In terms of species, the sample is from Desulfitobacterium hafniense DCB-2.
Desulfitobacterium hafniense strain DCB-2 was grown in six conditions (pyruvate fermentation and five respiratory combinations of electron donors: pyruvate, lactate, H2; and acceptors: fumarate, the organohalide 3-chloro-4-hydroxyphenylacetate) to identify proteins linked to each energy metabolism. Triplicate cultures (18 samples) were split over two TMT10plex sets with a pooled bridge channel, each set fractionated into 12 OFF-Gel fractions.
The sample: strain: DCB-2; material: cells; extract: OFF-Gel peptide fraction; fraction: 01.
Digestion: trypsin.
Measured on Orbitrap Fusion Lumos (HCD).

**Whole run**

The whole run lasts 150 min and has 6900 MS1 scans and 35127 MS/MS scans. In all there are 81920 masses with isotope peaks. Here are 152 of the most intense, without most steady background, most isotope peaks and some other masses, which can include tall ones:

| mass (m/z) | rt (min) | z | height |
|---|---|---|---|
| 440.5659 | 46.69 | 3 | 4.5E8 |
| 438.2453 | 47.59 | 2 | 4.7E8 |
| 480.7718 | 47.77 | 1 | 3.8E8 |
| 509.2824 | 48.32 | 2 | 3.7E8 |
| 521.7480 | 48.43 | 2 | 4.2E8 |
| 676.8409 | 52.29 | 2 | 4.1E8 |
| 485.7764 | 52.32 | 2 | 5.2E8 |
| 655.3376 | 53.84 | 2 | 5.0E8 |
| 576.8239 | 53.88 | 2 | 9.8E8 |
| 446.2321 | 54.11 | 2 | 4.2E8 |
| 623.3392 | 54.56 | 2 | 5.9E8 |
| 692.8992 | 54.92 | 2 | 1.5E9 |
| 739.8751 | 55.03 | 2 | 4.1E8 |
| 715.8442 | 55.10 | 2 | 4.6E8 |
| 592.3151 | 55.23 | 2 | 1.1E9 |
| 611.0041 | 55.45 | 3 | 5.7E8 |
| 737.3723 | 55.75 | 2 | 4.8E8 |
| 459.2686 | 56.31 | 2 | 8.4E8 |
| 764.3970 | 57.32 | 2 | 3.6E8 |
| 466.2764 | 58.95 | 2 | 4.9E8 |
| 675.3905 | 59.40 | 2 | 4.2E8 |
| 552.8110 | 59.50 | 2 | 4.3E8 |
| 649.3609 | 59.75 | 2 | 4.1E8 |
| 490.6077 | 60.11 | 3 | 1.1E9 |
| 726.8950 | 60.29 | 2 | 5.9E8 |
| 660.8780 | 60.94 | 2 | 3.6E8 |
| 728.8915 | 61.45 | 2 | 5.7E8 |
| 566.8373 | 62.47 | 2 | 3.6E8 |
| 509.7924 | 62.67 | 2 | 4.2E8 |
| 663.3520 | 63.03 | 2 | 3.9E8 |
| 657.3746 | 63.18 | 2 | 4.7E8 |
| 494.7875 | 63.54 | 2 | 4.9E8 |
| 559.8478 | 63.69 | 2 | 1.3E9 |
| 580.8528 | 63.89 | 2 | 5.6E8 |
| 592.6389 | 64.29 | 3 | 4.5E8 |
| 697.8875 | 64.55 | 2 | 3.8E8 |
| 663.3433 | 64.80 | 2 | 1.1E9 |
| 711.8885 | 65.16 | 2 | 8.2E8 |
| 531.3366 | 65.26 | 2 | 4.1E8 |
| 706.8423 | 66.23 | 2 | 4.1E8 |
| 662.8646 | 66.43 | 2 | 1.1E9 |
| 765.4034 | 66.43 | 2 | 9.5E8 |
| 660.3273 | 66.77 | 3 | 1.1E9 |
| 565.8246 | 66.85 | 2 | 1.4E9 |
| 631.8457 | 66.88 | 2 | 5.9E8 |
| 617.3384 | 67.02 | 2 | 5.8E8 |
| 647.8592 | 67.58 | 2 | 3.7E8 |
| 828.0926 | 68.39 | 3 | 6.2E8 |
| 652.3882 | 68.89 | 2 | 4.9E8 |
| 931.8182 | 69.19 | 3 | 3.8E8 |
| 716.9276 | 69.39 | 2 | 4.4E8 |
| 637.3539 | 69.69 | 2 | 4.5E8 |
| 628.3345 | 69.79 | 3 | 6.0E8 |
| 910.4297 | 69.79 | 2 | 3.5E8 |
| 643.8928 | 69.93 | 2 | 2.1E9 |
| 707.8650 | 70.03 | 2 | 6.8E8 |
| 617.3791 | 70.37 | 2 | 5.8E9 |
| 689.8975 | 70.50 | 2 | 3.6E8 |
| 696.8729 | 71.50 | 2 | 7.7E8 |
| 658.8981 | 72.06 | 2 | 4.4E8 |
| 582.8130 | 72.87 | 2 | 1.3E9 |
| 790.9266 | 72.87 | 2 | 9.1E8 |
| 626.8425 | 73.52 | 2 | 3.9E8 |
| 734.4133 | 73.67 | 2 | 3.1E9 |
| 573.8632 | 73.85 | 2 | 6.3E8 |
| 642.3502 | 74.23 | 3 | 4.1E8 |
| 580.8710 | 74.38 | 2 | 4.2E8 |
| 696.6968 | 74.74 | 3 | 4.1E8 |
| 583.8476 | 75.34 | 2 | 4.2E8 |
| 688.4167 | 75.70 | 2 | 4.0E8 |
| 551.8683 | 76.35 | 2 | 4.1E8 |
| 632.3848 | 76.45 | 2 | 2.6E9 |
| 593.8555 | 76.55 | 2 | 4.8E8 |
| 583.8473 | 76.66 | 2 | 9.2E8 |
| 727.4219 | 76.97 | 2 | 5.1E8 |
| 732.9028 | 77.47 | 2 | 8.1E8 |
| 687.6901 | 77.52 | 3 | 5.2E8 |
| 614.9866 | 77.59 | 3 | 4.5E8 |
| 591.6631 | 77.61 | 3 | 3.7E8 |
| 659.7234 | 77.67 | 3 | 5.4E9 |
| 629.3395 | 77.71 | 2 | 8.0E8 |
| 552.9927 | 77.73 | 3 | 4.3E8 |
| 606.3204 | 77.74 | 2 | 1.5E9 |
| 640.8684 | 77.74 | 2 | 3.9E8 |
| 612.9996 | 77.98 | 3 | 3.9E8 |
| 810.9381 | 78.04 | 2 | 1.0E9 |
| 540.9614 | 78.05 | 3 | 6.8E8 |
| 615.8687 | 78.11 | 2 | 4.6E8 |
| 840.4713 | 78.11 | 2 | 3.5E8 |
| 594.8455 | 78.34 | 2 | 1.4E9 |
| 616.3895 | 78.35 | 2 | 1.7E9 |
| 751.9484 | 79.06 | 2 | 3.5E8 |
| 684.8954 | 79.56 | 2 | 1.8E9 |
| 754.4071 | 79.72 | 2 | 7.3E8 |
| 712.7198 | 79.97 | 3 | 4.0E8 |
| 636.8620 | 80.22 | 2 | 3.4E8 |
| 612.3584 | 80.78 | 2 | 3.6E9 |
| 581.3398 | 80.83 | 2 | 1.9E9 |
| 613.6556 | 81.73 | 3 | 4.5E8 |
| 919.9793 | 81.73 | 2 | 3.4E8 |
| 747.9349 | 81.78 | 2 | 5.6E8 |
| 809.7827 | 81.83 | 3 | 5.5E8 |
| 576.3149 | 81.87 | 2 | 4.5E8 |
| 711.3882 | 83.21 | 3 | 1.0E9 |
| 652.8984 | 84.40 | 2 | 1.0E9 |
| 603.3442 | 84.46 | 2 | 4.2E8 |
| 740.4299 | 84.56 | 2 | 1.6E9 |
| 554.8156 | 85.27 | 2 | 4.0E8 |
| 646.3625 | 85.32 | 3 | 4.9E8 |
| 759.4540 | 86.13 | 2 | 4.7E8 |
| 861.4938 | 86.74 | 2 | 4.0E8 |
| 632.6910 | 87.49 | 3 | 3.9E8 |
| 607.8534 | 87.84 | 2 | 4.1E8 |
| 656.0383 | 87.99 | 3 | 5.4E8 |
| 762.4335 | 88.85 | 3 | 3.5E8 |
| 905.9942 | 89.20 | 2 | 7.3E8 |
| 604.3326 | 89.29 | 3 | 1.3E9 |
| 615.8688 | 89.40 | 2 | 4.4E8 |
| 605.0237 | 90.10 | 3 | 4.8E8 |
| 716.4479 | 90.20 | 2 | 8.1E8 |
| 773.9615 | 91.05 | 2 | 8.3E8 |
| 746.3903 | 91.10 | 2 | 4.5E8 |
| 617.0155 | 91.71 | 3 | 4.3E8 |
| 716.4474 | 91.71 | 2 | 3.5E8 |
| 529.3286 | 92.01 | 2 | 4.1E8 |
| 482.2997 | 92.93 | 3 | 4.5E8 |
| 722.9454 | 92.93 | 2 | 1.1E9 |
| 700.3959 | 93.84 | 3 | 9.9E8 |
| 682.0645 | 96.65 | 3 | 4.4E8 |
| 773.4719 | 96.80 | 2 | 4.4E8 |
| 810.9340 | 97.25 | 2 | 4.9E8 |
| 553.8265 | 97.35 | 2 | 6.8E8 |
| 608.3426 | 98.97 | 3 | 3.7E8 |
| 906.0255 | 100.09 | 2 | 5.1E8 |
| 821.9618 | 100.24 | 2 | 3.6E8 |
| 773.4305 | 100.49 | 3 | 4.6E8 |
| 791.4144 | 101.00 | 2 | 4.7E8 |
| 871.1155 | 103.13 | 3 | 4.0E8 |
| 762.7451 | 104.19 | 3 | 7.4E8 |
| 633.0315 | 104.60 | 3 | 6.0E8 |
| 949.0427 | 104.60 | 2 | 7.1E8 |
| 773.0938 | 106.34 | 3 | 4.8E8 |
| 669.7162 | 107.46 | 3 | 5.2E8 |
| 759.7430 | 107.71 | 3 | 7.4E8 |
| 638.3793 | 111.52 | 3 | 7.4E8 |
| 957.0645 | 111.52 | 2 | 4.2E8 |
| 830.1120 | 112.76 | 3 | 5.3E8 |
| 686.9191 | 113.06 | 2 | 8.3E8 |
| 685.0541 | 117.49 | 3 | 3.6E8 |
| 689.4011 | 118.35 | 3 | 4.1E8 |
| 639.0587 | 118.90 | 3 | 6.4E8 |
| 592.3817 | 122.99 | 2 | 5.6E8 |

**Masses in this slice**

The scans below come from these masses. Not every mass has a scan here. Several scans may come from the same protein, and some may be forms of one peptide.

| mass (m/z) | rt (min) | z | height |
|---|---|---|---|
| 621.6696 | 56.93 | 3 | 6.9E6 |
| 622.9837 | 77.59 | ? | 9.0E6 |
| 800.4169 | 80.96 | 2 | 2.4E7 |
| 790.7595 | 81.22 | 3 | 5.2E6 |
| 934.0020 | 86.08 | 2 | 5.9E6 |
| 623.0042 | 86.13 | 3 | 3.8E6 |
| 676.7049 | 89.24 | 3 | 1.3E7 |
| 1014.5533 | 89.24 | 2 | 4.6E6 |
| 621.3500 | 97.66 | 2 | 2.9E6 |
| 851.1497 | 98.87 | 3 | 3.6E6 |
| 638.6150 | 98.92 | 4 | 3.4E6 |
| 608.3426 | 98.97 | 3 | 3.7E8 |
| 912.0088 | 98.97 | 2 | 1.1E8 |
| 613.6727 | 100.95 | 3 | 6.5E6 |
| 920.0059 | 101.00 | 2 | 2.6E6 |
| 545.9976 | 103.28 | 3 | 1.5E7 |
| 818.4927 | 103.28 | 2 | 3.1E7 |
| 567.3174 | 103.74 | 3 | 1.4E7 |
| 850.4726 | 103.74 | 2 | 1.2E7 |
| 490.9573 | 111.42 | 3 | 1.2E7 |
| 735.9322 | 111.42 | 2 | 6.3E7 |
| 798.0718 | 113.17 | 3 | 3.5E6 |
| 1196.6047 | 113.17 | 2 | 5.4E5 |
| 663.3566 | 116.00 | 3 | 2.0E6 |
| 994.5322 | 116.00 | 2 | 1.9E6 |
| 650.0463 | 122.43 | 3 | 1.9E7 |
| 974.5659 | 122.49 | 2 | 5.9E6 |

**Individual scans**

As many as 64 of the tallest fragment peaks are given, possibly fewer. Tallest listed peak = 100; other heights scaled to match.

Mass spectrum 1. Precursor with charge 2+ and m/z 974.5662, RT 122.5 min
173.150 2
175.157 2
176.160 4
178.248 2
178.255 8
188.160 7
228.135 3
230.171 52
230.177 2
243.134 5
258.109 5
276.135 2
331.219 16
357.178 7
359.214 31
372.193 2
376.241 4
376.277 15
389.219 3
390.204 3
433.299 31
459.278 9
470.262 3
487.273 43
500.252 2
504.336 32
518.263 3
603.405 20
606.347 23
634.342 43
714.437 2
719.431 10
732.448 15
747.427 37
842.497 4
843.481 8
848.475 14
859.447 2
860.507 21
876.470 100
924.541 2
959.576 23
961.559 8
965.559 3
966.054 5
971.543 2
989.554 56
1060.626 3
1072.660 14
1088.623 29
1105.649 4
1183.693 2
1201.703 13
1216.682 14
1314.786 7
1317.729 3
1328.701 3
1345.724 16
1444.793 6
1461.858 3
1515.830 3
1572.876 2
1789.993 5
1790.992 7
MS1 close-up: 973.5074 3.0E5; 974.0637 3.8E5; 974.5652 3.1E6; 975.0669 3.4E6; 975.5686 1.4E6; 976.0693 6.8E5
Annotated peaks:
ion	m/z
y1	376.28
y2	433.30
y3	504.34
y4	603.41
y5	732.45
y6	860.51
y7	959.58
y8	1072.66
y9	1201.70
y10	1314.79
y11	1461.86
b1	359.21
b2	487.27
b3	634.34
b4	747.43
b5	876.47
b6	989.55
b7	1088.62
b8	1216.68
b9	1345.72
b10	1444.79
b11	1515.83
y5-H2O	714.44
y6-H2O	842.50
y6-NH3	843.48
y9-H2O	1183.69
b5-NH3	859.45
b6-H2O	971.54
b9-NH3	1328.70
a1	331.22
a2	459.28
a3	606.35
a4	719.43
a5	848.48
a6	961.56
a7	1060.63
a9	1317.73
precursor-H2O^2	965.56
precursor-NH3^2	966.05
int VQ	228.14
int LE	243.13
int QE	258.11
int QF	276.14
int VQE	357.18
int FLE-H2O	372.19
int QFL	389.22
int FLE	390.20
int EIVQ	470.26
int QFLE	518.26
whole tag	230.17
Leading candidate: (tmt)-EQFLEIVQEVAGK(tmt) (prob. 0.99)
Source protein: DUF4317 family protein (Dhaf_2494, B8FUA8)

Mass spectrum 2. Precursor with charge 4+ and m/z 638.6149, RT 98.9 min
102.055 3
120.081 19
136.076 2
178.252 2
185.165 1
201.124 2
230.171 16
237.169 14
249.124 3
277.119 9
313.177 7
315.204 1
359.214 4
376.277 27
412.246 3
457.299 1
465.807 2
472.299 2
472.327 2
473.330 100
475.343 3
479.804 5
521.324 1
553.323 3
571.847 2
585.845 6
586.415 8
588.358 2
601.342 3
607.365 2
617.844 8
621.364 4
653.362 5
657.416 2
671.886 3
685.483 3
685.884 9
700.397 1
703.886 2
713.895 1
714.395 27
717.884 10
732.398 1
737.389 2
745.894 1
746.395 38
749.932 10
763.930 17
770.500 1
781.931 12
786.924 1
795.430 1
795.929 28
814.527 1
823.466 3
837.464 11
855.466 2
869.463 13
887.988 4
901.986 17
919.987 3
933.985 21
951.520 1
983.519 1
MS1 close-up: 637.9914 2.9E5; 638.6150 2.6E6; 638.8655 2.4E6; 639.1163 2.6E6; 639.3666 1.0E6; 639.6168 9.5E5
Annotated peaks:
ion	m/z
y1	376.28
y2	473.33
y2^2	237.17
y3	586.42
y4	685.48
y5	814.53
b1	359.21
b2	472.30
b3	601.34
b4^2	479.80
b5^2	553.32
b6^2	617.84
b7^2	653.36
b8^2	717.88
b9^2	746.40
b10^2	795.93
b11^2	869.46
b12^2	933.99
b13^2	983.52
b9-H2O^2	737.39
b10-H2O^2	786.92
int FE-CO	249.12
int FE	277.12
imm. E	102.06
imm. F	120.08
whole tag	230.17
Leading candidate: (tmt)-ELEK(tmt)M(ox)EAEGVFEVLPK(tmt) (prob. 0.99)
Source protein: Small ribosomal subunit protein uS2 (rpsB, B8FRG5)

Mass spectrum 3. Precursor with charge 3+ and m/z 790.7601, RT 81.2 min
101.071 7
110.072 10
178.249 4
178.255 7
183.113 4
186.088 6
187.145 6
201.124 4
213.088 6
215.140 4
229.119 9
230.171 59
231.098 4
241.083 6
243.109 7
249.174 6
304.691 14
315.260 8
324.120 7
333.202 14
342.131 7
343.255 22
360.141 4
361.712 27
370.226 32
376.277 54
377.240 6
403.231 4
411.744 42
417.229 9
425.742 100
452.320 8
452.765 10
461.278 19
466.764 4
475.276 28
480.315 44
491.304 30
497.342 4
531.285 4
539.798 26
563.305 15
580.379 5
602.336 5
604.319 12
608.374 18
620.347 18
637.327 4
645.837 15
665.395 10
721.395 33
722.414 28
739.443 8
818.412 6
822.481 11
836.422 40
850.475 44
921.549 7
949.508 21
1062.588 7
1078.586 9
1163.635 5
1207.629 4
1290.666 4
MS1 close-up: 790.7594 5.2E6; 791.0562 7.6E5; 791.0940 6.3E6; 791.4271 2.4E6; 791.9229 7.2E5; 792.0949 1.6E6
Annotated peaks:
ion	m/z
y1	376.28
y2	491.30
y3	620.35
y4	721.40
y5	836.42
y6	949.51
y7	1062.59
y8	1163.64
b1	343.26
b2	480.32
b3	608.37
b3^2	304.69
b4	665.40
b4^2	333.20
b5	722.41
b5^2	361.71
b6	850.48
b6^2	425.74
b7^2	475.28
b8	1078.59
b8^2	539.80
b9	1207.63
b9^2	604.32
y3-H2O	602.34
y5-H2O	818.41
b6-NH3^2	417.23
b7-NH3^2	466.76
b8-NH3^2	531.29
b10-H2O	1290.67
b10-H2O^2	645.84
a1	315.26
a2	452.32
a3	580.38
a6	822.48
int QG	186.09
int TL-CO	187.15
int VE-CO	201.12
int ET-H2O	213.09
int TL	215.14
int VE	229.12
int ET	231.10
int QGG	243.11
int EET-H2O	342.13
int EET	360.14
imm. Q	101.07
imm. H	110.07
whole tag	230.17
Leading candidate: (tmt)-LHQGGQVEETLLDTEDK(tmt) (prob. 0.99)
Source protein: N-acetyltransferase (Dhaf_1571, B8FP96)

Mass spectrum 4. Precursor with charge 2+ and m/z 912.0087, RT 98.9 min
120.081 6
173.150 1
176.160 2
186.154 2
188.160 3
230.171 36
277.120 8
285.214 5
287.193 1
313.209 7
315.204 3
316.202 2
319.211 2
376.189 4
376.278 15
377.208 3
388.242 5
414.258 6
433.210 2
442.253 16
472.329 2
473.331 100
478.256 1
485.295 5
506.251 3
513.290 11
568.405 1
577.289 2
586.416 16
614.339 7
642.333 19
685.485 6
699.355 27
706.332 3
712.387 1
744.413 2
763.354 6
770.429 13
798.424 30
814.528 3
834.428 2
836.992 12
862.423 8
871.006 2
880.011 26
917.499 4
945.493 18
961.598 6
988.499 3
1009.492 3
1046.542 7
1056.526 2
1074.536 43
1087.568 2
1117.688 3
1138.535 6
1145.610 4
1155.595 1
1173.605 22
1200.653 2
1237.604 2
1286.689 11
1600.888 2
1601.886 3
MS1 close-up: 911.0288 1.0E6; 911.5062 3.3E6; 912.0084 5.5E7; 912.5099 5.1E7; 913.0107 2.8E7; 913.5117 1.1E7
Relative to scan 2, this peptide measures about 728.43 Da lighter. The peaks in common include scan 2's y1, y2, y3, y4 and y5.
Annotated peaks:
ion	m/z
y1	376.28
y2	473.33
y3	586.42
y4	685.49
y5	814.53
y6	961.60
y8	1117.69
b1	377.21
b2	506.25
b3	577.29
b4	706.33
b5	763.35
b6	862.42
b7	1009.49
b8	1138.54
b9	1237.60
y3-H2O	568.41
b2-CH4SO	442.25
b3-CH4SO	513.29
b4-CH4SO	642.33
b5-CH4SO	699.36
b6-CH4SO	798.42
b7-CH4SO	945.49
b8-CH4SO	1074.54
b9-CH4SO	1173.61
b10-CH4SO	1286.69
a2	478.26
a6	834.43
precursor-CH4SO^2	880.01
int VFE	376.19
int EGVF	433.21
imm. F	120.08
whole tag	230.17
Leading candidate: (tmt)-M(ox)EAEGVFEVLPK(tmt) (prob. 0.99)
Source protein: Small ribosomal subunit protein uS2 (rpsB, B8FRG5)

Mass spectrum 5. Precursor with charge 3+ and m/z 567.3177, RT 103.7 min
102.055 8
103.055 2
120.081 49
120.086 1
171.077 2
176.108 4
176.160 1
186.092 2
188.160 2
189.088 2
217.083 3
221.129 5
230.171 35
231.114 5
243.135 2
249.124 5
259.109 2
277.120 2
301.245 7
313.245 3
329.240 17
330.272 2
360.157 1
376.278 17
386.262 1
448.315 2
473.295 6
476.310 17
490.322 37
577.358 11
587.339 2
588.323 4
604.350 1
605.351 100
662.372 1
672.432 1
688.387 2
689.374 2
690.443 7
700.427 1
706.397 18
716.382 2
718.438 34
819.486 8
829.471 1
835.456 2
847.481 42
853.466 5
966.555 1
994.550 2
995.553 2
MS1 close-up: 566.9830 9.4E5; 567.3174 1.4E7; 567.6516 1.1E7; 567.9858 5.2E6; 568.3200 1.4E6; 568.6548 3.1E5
Annotated peaks:
ion	m/z
y1	376.28
y2	490.32
y4	706.40
y5	853.47
b1	329.24
b2	476.31
b3	605.35
b4	718.44
b5	847.48
b6	994.55
y2-NH3	473.30
y3-NH3	588.32
y4-H2O	688.39
y4-NH3	689.37
y5-H2O	835.46
b3-H2O	587.34
b4-H2O	700.43
b5-H2O	829.47
a1	301.25
a2	448.32
a3	577.36
a4	690.44
a5	819.49
a6	966.56
int TD-CO	189.09
int TD	217.08
int FT-CO	221.13
int FT-H2O	231.11
int EL	243.14
int FT	249.12
int FE-H2O	259.11
int FE	277.12
imm. E	102.06
imm. F	120.08
whole tag	230.17
b6 M+1	995.55
Leading candidate: (tmt)-VFELEFTDNK(tmt) (prob. 0.99)
Source protein: DUF4317 family protein (Dhaf_2494, B8FUA8)

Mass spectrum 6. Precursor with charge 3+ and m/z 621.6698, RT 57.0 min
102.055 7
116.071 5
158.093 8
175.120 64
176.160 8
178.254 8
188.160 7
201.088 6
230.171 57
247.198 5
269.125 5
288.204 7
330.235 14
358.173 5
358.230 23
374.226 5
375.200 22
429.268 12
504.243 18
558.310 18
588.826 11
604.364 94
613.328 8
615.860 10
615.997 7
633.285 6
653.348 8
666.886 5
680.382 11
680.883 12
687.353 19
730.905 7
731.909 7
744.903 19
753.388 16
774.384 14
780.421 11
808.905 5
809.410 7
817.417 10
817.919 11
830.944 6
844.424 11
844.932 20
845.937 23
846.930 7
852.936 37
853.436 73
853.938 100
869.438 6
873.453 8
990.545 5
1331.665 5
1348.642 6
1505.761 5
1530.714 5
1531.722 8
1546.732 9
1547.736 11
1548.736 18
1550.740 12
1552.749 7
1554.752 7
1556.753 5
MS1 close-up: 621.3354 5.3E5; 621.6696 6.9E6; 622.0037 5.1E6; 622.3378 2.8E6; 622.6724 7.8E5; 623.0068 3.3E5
Annotated peaks:
ion	m/z
y1	175.12
y3	375.20
y4	504.24
y5	633.29
y6	990.55
y8^2	588.83
y9^2	653.35
y11	1505.76
y11^2	753.39
b1	358.23
b2	429.27
b3	558.31
b4	687.35
b5	774.38
b6	873.45
b7^2	615.86
b8^2	680.38
b9^2	744.90
b10^2	780.42
y1-NH3	158.09
y3-NH3	358.17
a1	330.24
precursor-NH3^3	616.00
imm. E	102.06
whole tag	230.17
b8^2 M+1	680.88
Leading candidate: (tmt)-QAQ(deam)ESVK(tmt)EEAER (prob. 0.99)
Source protein: Small ribosomal subunit protein uS2 (rpsB, B8FRG5)

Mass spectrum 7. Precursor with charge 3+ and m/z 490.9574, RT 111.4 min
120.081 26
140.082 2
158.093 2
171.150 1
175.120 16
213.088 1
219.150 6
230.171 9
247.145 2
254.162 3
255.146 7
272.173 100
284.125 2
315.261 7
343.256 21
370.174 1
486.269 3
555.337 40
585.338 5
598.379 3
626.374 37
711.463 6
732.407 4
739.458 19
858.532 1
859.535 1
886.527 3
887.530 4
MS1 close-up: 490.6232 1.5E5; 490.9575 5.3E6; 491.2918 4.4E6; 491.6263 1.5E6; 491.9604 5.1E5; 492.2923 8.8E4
Annotated peaks:
ion	m/z
y1	175.12
y2	272.17
y4	486.27
y5	585.34
y6	732.41
b1	343.26
b3	555.34
b4	626.37
b5	739.46
b6	886.53
y1-NH3	158.09
y2-H2O	254.16
y2-NH3	255.15
y3-NH3	370.17
a1	315.26
a4	598.38
a5	711.46
a6	858.53
int PD	213.09
int FV-CO	219.15
int FV	247.15
int PDA	284.13
imm. F	120.08
whole tag	230.17
a6 M+1	859.54
b6 M+1	887.53
Leading candidate: (tmt)-LPDALFVVDPR (prob. 0.99)
Source protein: Small ribosomal subunit protein uS2 (rpsB, B8FRG5)

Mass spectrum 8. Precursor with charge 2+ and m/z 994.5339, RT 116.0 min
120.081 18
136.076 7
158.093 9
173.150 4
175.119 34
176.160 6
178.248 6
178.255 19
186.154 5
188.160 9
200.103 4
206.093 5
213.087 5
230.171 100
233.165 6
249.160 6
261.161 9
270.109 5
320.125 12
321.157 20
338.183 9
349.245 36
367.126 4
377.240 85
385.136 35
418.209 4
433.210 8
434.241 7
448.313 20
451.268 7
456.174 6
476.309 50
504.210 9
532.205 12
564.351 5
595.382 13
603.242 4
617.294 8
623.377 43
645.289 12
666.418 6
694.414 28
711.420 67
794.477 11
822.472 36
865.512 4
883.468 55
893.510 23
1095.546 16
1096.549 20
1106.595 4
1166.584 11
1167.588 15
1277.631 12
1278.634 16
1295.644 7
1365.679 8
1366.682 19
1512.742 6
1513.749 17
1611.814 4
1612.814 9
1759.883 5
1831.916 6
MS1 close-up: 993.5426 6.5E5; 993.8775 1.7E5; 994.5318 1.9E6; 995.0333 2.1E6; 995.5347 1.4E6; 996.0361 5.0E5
Annotated peaks:
ion	m/z
y1	175.12
y2	338.18
y3	451.27
y4	564.35
y5	711.42
y7	883.47
y9	1095.55
y10	1166.58
y12	1365.68
y13	1512.74
y14	1611.81
b1	377.24
b2	476.31
b3	623.38
b4	694.41
b5	822.47
b6	893.51
b10	1277.63
y1-NH3	158.09
y2-NH3	321.16
y3-NH3	434.24
a1	349.25
a2	448.31
a3	595.38
a4	666.42
a5	794.48
a6	865.51
int AQ	200.10
int PD	213.09
int FI-CO	233.17
int FI	261.16
int PDG	270.11
int GDF	320.13
int PDGD	385.14
int FAQA	418.21
int GDFI	433.21
int PDGDF	532.21
int PDGDFI	645.29
imm. F	120.08
imm. Y	136.08
whole tag	230.17
y9 M+1	1096.55
y10 M+1	1167.59
b10 M+1	1278.63
Leading candidate: (tmt)-FVFAQAPDGDFIIYR (prob. 0.99)
Source protein: N-acetyltransferase (Dhaf_1571, B8FP96)

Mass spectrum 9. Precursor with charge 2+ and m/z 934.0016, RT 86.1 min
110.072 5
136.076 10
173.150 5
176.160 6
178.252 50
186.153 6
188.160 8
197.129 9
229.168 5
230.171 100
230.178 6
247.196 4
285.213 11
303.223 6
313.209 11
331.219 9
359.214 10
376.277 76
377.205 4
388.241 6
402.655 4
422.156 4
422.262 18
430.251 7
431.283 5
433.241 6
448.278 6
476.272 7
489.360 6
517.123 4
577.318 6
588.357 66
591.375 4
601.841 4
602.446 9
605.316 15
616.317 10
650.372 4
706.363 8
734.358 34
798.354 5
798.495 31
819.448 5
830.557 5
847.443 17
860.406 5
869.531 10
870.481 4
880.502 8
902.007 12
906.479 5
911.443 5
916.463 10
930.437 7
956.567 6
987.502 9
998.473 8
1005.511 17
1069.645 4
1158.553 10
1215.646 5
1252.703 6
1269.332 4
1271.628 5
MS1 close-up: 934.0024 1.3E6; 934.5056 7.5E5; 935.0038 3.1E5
Annotated peaks:
ion	m/z
y1	376.28
y3	588.36
y5	798.50
y6	869.53
y7	956.57
y8	1069.65
b1	377.21
b4	798.35
b5	911.44
b6	998.47
b2-CH4SO	476.27
b3-CH4SO	605.32
b4-CH4SO	734.36
b5-CH4SO	847.44
b7-CH4SO	1005.51
b9-CH4SO	1215.65
precursor-CH4SO^2	902.01
int YEE	422.16
imm. Y	136.08
whole tag	230.17
Leading candidate: (tmt)-M(ox)YEELSAPLPDK(tmt) (prob. 0.99)
Source protein: N-acetyltransferase (Dhaf_1571, B8FP96)

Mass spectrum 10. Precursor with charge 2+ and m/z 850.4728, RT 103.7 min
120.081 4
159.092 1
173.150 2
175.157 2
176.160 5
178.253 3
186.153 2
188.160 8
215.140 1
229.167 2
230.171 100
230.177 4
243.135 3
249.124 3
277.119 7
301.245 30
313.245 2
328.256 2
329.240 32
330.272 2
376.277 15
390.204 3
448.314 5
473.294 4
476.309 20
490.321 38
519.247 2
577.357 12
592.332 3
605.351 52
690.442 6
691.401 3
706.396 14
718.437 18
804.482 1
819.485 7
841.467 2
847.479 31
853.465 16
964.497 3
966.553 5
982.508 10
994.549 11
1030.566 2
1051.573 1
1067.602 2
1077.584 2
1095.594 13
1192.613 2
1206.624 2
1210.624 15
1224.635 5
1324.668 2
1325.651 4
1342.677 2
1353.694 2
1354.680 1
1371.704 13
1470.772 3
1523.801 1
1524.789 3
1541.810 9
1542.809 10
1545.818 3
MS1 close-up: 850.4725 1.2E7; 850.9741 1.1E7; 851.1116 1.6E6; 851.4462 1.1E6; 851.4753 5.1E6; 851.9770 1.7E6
Same neutral mass as scan 5, in a different charge state and at about the same time. The peaks in common include that scan's b3, b4, b5, b6, y1, y2, y4 and y5.
Annotated peaks:
ion	m/z
y1	376.28
y2	490.32
y4	706.40
y5	853.47
y6	982.51
y8	1224.64
y9	1371.70
b1	329.24
b2	476.31
b3	605.35
b4	718.44
b5	847.48
b6	994.55
b7	1095.59
b8	1210.62
b9	1324.67
y2-NH3	473.29
y6-H2O	964.50
y8-H2O	1206.62
y9-H2O	1353.69
y9-NH3	1354.68
b7-H2O	1077.58
b8-H2O	1192.61
a1	301.25
a2	448.31
a3	577.36
a4	690.44
a5	819.49
a6	966.55
a7	1067.60
precursor-H2O^2	841.47
int EL-CO	215.14
int EL	243.14
int FT	249.12
int FE	277.12
int FEL	390.20
int FELE	519.25
imm. F	120.08
whole tag	230.17
Leading candidate: (tmt)-VFELEFTDNK(tmt) (prob. 0.99)
Source protein: DUF4317 family protein (Dhaf_2494, B8FUA8)
Another precursor seems to contribute: (tmt)-GGTFVLNC(cam)QWQPEELADK(tmt), 3+, precursor 850.78. Ions: b4 592.33, b5 691.40, b6 804.48, y7 1030.57

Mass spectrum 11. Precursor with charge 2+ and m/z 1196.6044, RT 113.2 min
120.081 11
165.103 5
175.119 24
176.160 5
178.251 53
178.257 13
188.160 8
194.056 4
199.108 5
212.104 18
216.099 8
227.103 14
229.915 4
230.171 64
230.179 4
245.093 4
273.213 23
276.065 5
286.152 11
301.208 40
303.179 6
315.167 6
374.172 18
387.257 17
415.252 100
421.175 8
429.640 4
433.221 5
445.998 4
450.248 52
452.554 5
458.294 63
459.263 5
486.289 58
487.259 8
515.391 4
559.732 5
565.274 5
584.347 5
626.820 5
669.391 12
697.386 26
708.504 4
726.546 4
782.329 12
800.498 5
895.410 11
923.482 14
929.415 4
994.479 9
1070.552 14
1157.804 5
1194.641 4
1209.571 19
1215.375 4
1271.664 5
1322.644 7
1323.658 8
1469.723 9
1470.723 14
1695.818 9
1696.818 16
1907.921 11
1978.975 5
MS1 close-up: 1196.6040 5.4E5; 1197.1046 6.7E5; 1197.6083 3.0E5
Annotated peaks:
ion	m/z
y1	175.12
y2	303.18
y3	450.25
y4	565.27
y6	782.33
y7	895.41
y8	994.48
y10	1209.57
y12	1469.72
y14	1695.82
b1	301.21
b2	415.25
b3	486.29
b5	697.39
b7	923.48
b8	1070.55
y2-NH3	286.15
y3-NH3	433.22
a1	273.21
a2	387.26
a3	458.29
a5	669.39
int PE-CO	199.11
int PN	212.10
int SQ	216.10
int PE	227.10
int C(cam)D	276.07
int SQV	315.17
int PEF	374.17
int PEFL	487.26
imm. F	120.08
whole tag	230.17
y12 M+1	1470.72
y14 M+1	1696.82
Leading candidate: (tmt)-ANAPNPEFLSQVLGC(cam)DFQR (prob. 0.99)
Source protein: DUF4317 family protein (Dhaf_2494, B8FUA8)

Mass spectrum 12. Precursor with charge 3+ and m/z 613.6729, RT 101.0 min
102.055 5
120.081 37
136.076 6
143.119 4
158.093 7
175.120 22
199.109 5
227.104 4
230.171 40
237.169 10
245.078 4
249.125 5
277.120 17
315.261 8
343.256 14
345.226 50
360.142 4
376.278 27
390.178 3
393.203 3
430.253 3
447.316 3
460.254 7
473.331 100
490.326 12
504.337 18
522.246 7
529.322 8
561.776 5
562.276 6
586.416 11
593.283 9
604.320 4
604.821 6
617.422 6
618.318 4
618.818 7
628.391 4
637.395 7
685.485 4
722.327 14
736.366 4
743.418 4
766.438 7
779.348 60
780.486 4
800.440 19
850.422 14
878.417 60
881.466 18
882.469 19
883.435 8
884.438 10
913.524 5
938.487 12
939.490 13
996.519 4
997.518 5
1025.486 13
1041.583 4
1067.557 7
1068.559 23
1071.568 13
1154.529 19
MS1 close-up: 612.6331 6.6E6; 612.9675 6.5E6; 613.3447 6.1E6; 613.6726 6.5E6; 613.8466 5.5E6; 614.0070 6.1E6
Against scan 4, the neutral mass is about 15.99 Da heavier. Recurring here: scan 4's y1, y2, y3 and y4. Shifted by that mass: that scan's b1 to 393.20, b2 to 522.25, b3 to 593.28, b4 to 722.33, b5 to 779.35.
Annotated peaks:
ion	m/z
y1	376.28
y2	473.33
y2^2	237.17
y3	586.42
y4	685.49
b1	393.20
b2	522.25
b3	593.28
b4	722.33
b5	779.35
b6	878.42
b7	1025.49
b8	1154.53
a6	850.42
int FE-CO	249.13
int FE	277.12
imm. E	102.06
imm. F	120.08
whole tag	230.17
Leading candidate: (tmt)-M(diox)EAEGVFEVLPK(tmt) (prob. 0.90)
Source protein: Small ribosomal subunit protein uS2 (rpsB, B8FRG5)

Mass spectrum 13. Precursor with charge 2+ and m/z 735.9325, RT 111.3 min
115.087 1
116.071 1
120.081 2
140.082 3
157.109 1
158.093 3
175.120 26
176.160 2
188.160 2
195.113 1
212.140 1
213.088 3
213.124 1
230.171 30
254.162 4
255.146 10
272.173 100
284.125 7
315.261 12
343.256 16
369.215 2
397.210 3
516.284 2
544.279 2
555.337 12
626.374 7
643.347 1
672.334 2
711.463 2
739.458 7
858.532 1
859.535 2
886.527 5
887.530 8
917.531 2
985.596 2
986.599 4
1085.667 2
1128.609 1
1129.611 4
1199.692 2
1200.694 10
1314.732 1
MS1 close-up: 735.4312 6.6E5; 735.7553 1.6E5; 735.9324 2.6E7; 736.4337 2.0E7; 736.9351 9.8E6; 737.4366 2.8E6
Same neutral mass as scan 7, at another charge and at about the same time. Recurring here: that scan's b1, b3, b4, b5, b6, y1 and y2.
Annotated peaks:
ion	m/z
y1	175.12
y2	272.17
y9^2	516.28
y10	1128.61
b1	343.26
b3	555.34
b4	626.37
b5	739.46
b6	886.53
b7	985.60
b9	1199.69
y1-H2O	157.11
y1-NH3	158.09
y2-H2O	254.16
y2-NH3	255.15
a1	315.26
a5	711.46
a6	858.53
int PD	213.09
int PDA	284.13
int PDAL	397.21
int PDALF	544.28
int PDALFV	643.35
imm. F	120.08
whole tag	230.17
Leading candidate: (tmt)-LPDALFVVDPR (prob. 0.99)
Source protein: Small ribosomal subunit protein uS2 (rpsB, B8FRG5)

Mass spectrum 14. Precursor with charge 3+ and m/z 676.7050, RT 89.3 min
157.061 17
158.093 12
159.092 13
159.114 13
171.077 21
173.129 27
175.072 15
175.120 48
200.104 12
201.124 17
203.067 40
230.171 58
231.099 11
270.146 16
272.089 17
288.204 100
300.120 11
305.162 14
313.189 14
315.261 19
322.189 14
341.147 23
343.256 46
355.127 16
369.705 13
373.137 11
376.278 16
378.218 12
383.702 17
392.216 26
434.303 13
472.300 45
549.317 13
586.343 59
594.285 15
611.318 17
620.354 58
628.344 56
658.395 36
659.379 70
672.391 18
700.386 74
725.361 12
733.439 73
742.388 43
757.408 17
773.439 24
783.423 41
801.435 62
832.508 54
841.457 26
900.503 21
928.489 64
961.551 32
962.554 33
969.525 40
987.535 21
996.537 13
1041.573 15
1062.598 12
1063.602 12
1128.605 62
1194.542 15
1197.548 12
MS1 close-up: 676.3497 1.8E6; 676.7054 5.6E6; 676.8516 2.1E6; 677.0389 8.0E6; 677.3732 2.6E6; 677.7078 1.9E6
Annotated peaks:
ion	m/z
y1	175.12
y2	288.20
y5	628.34
y6	742.39
y7	841.46
y8	928.49
y9	1041.57
y10	1128.61
b1	343.26
b2	472.30
b3	586.34
b4	700.39
b5	801.44
b6	900.50
b7	987.54
y1-NH3	158.09
y5-NH3	611.32
y6-NH3	725.36
b5-H2O	783.42
b7-H2O	969.53
a1	315.26
a4	672.39
a5	773.44
int TV-CO	173.13
int TV	201.12
int PQD	341.15
whole tag	230.17
Leading candidate: (tmt)-IENNTVSISVNPQDLR (prob. 0.99)
Source protein: DUF4317 family protein (Dhaf_2494, B8FUA8)

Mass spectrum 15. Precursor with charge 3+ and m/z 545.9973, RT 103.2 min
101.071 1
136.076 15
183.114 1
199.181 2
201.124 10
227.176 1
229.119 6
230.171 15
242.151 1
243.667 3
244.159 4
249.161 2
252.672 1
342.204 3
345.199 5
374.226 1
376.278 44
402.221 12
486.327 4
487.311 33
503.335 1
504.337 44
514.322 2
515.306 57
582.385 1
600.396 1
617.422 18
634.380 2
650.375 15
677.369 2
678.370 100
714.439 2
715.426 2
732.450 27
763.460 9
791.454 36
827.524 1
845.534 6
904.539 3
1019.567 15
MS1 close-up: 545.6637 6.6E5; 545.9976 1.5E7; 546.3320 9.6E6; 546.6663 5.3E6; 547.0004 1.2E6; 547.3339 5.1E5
Annotated peaks:
ion	m/z
y1	376.28
y2	504.34
y2^2	252.67
y3	617.42
y4	732.45
y5	845.53
b1	345.20
b2	402.22
b3	515.31
b4	678.37
b5	791.45
b6	904.54
b7	1019.57
y2-H2O	486.33
y2-NH3^2	244.16
y3-NH3	600.40
y4-H2O	714.44
y4-NH3	715.43
y5-H2O	827.52
a2	374.23
a3	487.31
a4	650.38
a5	763.46
int II-CO	199.18
int ID-CO	201.12
int II	227.18
int ID	229.12
int LQ	242.15
int IID	342.20
imm. Q	101.07
imm. Y	136.08
whole tag	230.17
Leading candidate: (tmt)-N(deam)GIYIIDLQK(tmt) (prob. 0.99)
Source protein: Small ribosomal subunit protein uS2 (rpsB, B8FRG5)

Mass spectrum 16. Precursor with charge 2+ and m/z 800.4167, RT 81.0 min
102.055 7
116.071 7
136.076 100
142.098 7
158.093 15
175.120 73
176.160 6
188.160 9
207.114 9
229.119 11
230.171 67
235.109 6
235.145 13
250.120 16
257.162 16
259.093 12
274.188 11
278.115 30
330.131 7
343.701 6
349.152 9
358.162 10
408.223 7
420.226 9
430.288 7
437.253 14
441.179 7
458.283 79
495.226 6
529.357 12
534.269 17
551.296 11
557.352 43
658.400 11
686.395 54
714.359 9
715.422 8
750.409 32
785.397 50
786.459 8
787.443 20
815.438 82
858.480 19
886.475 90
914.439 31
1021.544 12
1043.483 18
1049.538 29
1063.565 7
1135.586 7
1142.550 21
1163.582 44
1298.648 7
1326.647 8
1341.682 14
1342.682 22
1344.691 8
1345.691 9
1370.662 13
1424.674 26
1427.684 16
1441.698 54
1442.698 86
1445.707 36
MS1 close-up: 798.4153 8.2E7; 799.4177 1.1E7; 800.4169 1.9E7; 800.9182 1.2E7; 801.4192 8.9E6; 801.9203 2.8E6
Annotated peaks:
ion	m/z
y1	175.12
y2	274.19
y3	437.25
y4	551.30
y5	714.36
y6	785.40
y7	914.44
y8	1043.48
y9	1142.55
b1	458.28
b2	557.35
b3	686.40
b4	815.44
b5	886.48
b6	1049.54
b7	1163.58
b8	1326.65
y1-NH3	158.09
y2-NH3	257.16
y3-NH3	420.23
y4-NH3	534.27
a1	430.29
a2	529.36
a3	658.40
a4	787.44
a5	858.48
a6	1021.54
a7	1135.59
a8	1298.65
int AY-CO	207.11
int VE	229.12
int AY	235.11
int YN-CO	250.12
int EE	259.09
int YN	278.12
int EEA	330.13
int AYN	349.15
int VEE	358.16
int YNY	441.18
imm. E	102.06
imm. Y	136.08
whole tag	230.17
Leading candidate: (tmt)-K(succ)VEEAYNYVR (prob. 0.90)
Source protein: Small ribosomal subunit protein uS2 (rpsB, B8FRG5)

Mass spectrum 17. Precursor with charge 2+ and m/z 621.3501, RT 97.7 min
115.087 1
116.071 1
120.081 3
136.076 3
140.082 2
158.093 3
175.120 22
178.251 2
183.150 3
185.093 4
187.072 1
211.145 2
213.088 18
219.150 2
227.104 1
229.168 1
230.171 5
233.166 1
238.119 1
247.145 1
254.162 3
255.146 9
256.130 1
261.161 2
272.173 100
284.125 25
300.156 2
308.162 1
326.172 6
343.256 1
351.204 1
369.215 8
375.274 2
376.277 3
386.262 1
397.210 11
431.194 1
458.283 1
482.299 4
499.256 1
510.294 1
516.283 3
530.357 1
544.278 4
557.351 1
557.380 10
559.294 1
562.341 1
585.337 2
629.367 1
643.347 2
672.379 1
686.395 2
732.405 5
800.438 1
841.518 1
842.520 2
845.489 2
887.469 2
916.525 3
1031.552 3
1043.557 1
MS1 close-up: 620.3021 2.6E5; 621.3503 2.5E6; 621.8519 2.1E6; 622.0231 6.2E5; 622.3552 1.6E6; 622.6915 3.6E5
Compared with scan 7, the neutral mass is about 229.16 Da lighter. Shared peaks include scan 7's y1, y2, y5 and y6. Shifted by that mass: scan 7's b3 to 326.17, b4 to 397.21, b5 to 510.29.
Annotated peaks:
ion	m/z
y1	175.12
y2	272.17
y5	585.34
y6	732.41
y7	845.49
y8	916.53
y9	1031.55
y9^2	516.28
b2	211.15
b3	326.17
b4	397.21
b5	510.29
y1-NH3	158.09
y2-H2O	254.16
y2-NH3	255.15
b3-H2O	308.16
a2	183.15
a4	369.22
a5	482.30
int PD-CO	185.09
int DA	187.07
int PD	213.09
int FV-CO	219.15
int LF-CO	233.17
int FV	247.15
int LF	261.16
int PDA	284.13
int DAL	300.16
int PDALF	544.28
int PDALFV	643.35
imm. F	120.08
Leading candidate: LPDALFVVDPR (prob. 0.99)
Source protein: Small ribosomal subunit protein uS2 (rpsB, B8FRG5)

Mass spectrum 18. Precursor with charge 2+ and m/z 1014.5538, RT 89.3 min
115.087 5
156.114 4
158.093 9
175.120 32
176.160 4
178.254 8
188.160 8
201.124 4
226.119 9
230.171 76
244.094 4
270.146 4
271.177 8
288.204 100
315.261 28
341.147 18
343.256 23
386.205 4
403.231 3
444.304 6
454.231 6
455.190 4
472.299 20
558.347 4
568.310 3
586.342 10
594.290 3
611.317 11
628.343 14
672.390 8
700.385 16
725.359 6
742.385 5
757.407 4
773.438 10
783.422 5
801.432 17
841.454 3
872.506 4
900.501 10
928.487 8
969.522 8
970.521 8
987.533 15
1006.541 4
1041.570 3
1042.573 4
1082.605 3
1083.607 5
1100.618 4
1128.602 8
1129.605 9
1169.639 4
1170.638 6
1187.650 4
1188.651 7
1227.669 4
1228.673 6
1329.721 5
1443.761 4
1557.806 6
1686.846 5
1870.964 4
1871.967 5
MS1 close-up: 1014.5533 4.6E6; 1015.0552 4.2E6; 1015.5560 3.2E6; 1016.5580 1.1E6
The same neutral mass as scan 14, in a different charge state and at about the same time. The peaks in common include that scan's y1, y2, y5, y6, y7, y8, y9 and y10.
Annotated peaks:
ion	m/z
y1	175.12
y2	288.20
y3	403.23
y5	628.34
y6	742.39
y7	841.45
y8	928.49
y9	1041.57
y10	1128.60
y11	1227.67
b1	343.26
b2	472.30
b3	586.34
b4	700.39
b5	801.43
b6	900.50
b7	987.53
b8	1100.62
b9	1187.65
y1-NH3	158.09
y2-NH3	271.18
y3-NH3	386.21
y5-NH3	611.32
y6-NH3	725.36
b5-H2O	783.42
b7-H2O	969.52
b8-H2O	1082.61
b9-H2O	1169.64
a1	315.26
a2	444.30
a3	558.35
a4	672.39
a5	773.44
a6	872.51
int TV	201.12
int PQ	226.12
int EN	244.09
int PQD	341.15
int PQDL	454.23
int NPQD	455.19
whole tag	230.17
b7-H2O M+1	970.52
y9 M+1	1042.57
y10 M+1	1129.61
b9-H2O M+1	1170.64
y11 M+1	1228.67
Leading candidate: (tmt)-IENNTVSISVNPQDLR (prob. 0.99)
Source protein: DUF4317 family protein (Dhaf_2494, B8FUA8)

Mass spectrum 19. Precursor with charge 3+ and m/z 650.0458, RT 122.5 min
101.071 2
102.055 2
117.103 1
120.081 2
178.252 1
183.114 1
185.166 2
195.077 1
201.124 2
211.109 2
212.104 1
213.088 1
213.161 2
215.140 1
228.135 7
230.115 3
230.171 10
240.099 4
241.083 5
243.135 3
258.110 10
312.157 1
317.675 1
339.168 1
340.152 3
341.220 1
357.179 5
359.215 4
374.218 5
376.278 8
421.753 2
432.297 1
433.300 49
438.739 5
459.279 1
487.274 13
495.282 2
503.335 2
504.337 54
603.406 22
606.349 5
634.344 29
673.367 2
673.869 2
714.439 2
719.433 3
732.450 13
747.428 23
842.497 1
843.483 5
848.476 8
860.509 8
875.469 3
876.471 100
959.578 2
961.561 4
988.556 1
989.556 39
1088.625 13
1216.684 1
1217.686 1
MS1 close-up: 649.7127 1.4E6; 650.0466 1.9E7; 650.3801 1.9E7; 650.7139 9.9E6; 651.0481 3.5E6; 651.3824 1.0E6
The same neutral mass as scan 1, at another charge and at about the same time. The peaks in common include that scan's b8, y1, y2, y3, y4, y5, y6 and y7.
Annotated peaks:
ion	m/z
y1	376.28
y2	433.30
y3	504.34
y4	603.41
y5	732.45
y6	860.51
y7	959.58
b1	359.22
b2	487.27
b3	634.34
b4	747.43
b5	876.47
b6	989.56
b7	1088.63
b8	1216.68
y5-H2O	714.44
y6-H2O	842.50
y6-NH3	843.48
y6-H2O^2	421.75
a2	459.28
a3	606.35
a4	719.43
a5	848.48
a6	961.56
int IV-CO	185.17
int IV	213.16
int LE-CO	215.14
int VQ	228.14
int QE-CO	230.12
int QE-H2O	240.10
int LE	243.14
int QE	258.11
int VQE-H2O	339.17
int IVQ	341.22
int VQE	357.18
imm. Q	101.07
imm. E	102.06
imm. F	120.08
whole tag	230.17
b8 M+1	1217.69
Leading candidate: (tmt)-EQFLEIVQEVAGK(tmt) (prob. 0.99)
Source protein: DUF4317 family protein (Dhaf_2494, B8FUA8)

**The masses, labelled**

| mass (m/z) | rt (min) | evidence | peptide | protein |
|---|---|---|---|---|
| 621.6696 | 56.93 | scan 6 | (tmt)-QAQ(deam)ESVK(tmt)EEAER | rpsB |
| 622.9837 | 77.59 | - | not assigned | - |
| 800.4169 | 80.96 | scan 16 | (tmt)-K(succ)VEEAYNYVR | rpsB |
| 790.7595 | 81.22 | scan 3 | (tmt)-LHQGGQVEETLLDTEDK(tmt) | N-acetyltransferase (B8FP96) |
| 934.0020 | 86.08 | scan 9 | (tmt)-M(ox)YEELSAPLPDK(tmt) | N-acetyltransferase (B8FP96) |
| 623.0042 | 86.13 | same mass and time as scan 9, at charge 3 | (tmt)-M(ox)YEELSAPLPDK(tmt) | N-acetyltransferase (B8FP96) |
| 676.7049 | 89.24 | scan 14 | (tmt)-IENNTVSISVNPQDLR | DUF4317 family protein (B8FUA8) |
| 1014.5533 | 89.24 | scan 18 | (tmt)-IENNTVSISVNPQDLR | DUF4317 family protein (B8FUA8) |
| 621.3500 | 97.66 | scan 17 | LPDALFVVDPR | rpsB |
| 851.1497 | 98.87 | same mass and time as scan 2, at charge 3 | (tmt)-ELEK(tmt)M(ox)EAEGVFEVLPK(tmt) | rpsB |
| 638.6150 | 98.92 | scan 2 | (tmt)-ELEK(tmt)M(ox)EAEGVFEVLPK(tmt) | rpsB |
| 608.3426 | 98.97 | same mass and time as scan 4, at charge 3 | (tmt)-M(ox)EAEGVFEVLPK(tmt) | rpsB |
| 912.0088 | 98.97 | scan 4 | (tmt)-M(ox)EAEGVFEVLPK(tmt) | rpsB |
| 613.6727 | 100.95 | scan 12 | (tmt)-M(diox)EAEGVFEVLPK(tmt) | rpsB |
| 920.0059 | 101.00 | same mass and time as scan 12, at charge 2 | (tmt)-M(diox)EAEGVFEVLPK(tmt) | rpsB |
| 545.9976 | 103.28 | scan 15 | (tmt)-N(deam)GIYIIDLQK(tmt) | rpsB |
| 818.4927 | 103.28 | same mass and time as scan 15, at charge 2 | (tmt)-N(deam)GIYIIDLQK(tmt) | rpsB |
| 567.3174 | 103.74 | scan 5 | (tmt)-VFELEFTDNK(tmt) | DUF4317 family protein (B8FUA8) |
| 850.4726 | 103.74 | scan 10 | (tmt)-VFELEFTDNK(tmt) | DUF4317 family protein (B8FUA8) |
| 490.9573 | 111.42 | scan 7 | (tmt)-LPDALFVVDPR | rpsB |
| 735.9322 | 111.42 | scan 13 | (tmt)-LPDALFVVDPR | rpsB |
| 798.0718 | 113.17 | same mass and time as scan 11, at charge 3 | (tmt)-ANAPNPEFLSQVLGC(cam)DFQR | DUF4317 family protein (B8FUA8) |
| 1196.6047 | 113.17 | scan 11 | (tmt)-ANAPNPEFLSQVLGC(cam)DFQR | DUF4317 family protein (B8FUA8) |
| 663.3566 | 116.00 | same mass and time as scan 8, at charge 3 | (tmt)-FVFAQAPDGDFIIYR | N-acetyltransferase (B8FP96) |
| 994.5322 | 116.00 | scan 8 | (tmt)-FVFAQAPDGDFIIYR | N-acetyltransferase (B8FP96) |
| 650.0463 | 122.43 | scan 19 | (tmt)-EQFLEIVQEVAGK(tmt) | DUF4317 family protein (B8FUA8) |
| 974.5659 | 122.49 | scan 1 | (tmt)-EQFLEIVQEVAGK(tmt) | DUF4317 family protein (B8FUA8) |

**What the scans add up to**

- Scans 1, 5, 10, 11, 14, 18 and 19: 4 peptides of DUF4317 family protein (Dhaf_2494, B8FUA8). These scans cover residues 72-81, 219-237, 244-256 and 339-354 of its 387 residues.
- Scans 2, 4, 6, 7, 12, 13, 15, 16 and 17: 6 peptides of Small ribosomal subunit protein uS2 (rpsB, B8FRG5). These scans cover residues 36-45, 49-58, 75-86, 116-131 and 157-167 of its 244 residues.
- Scans 3, 8 and 9: 3 peptides of N-acetyltransferase (Dhaf_1571, B8FP96). These scans cover residues 1-12, 156-170 and 231-247 of its 266 residues.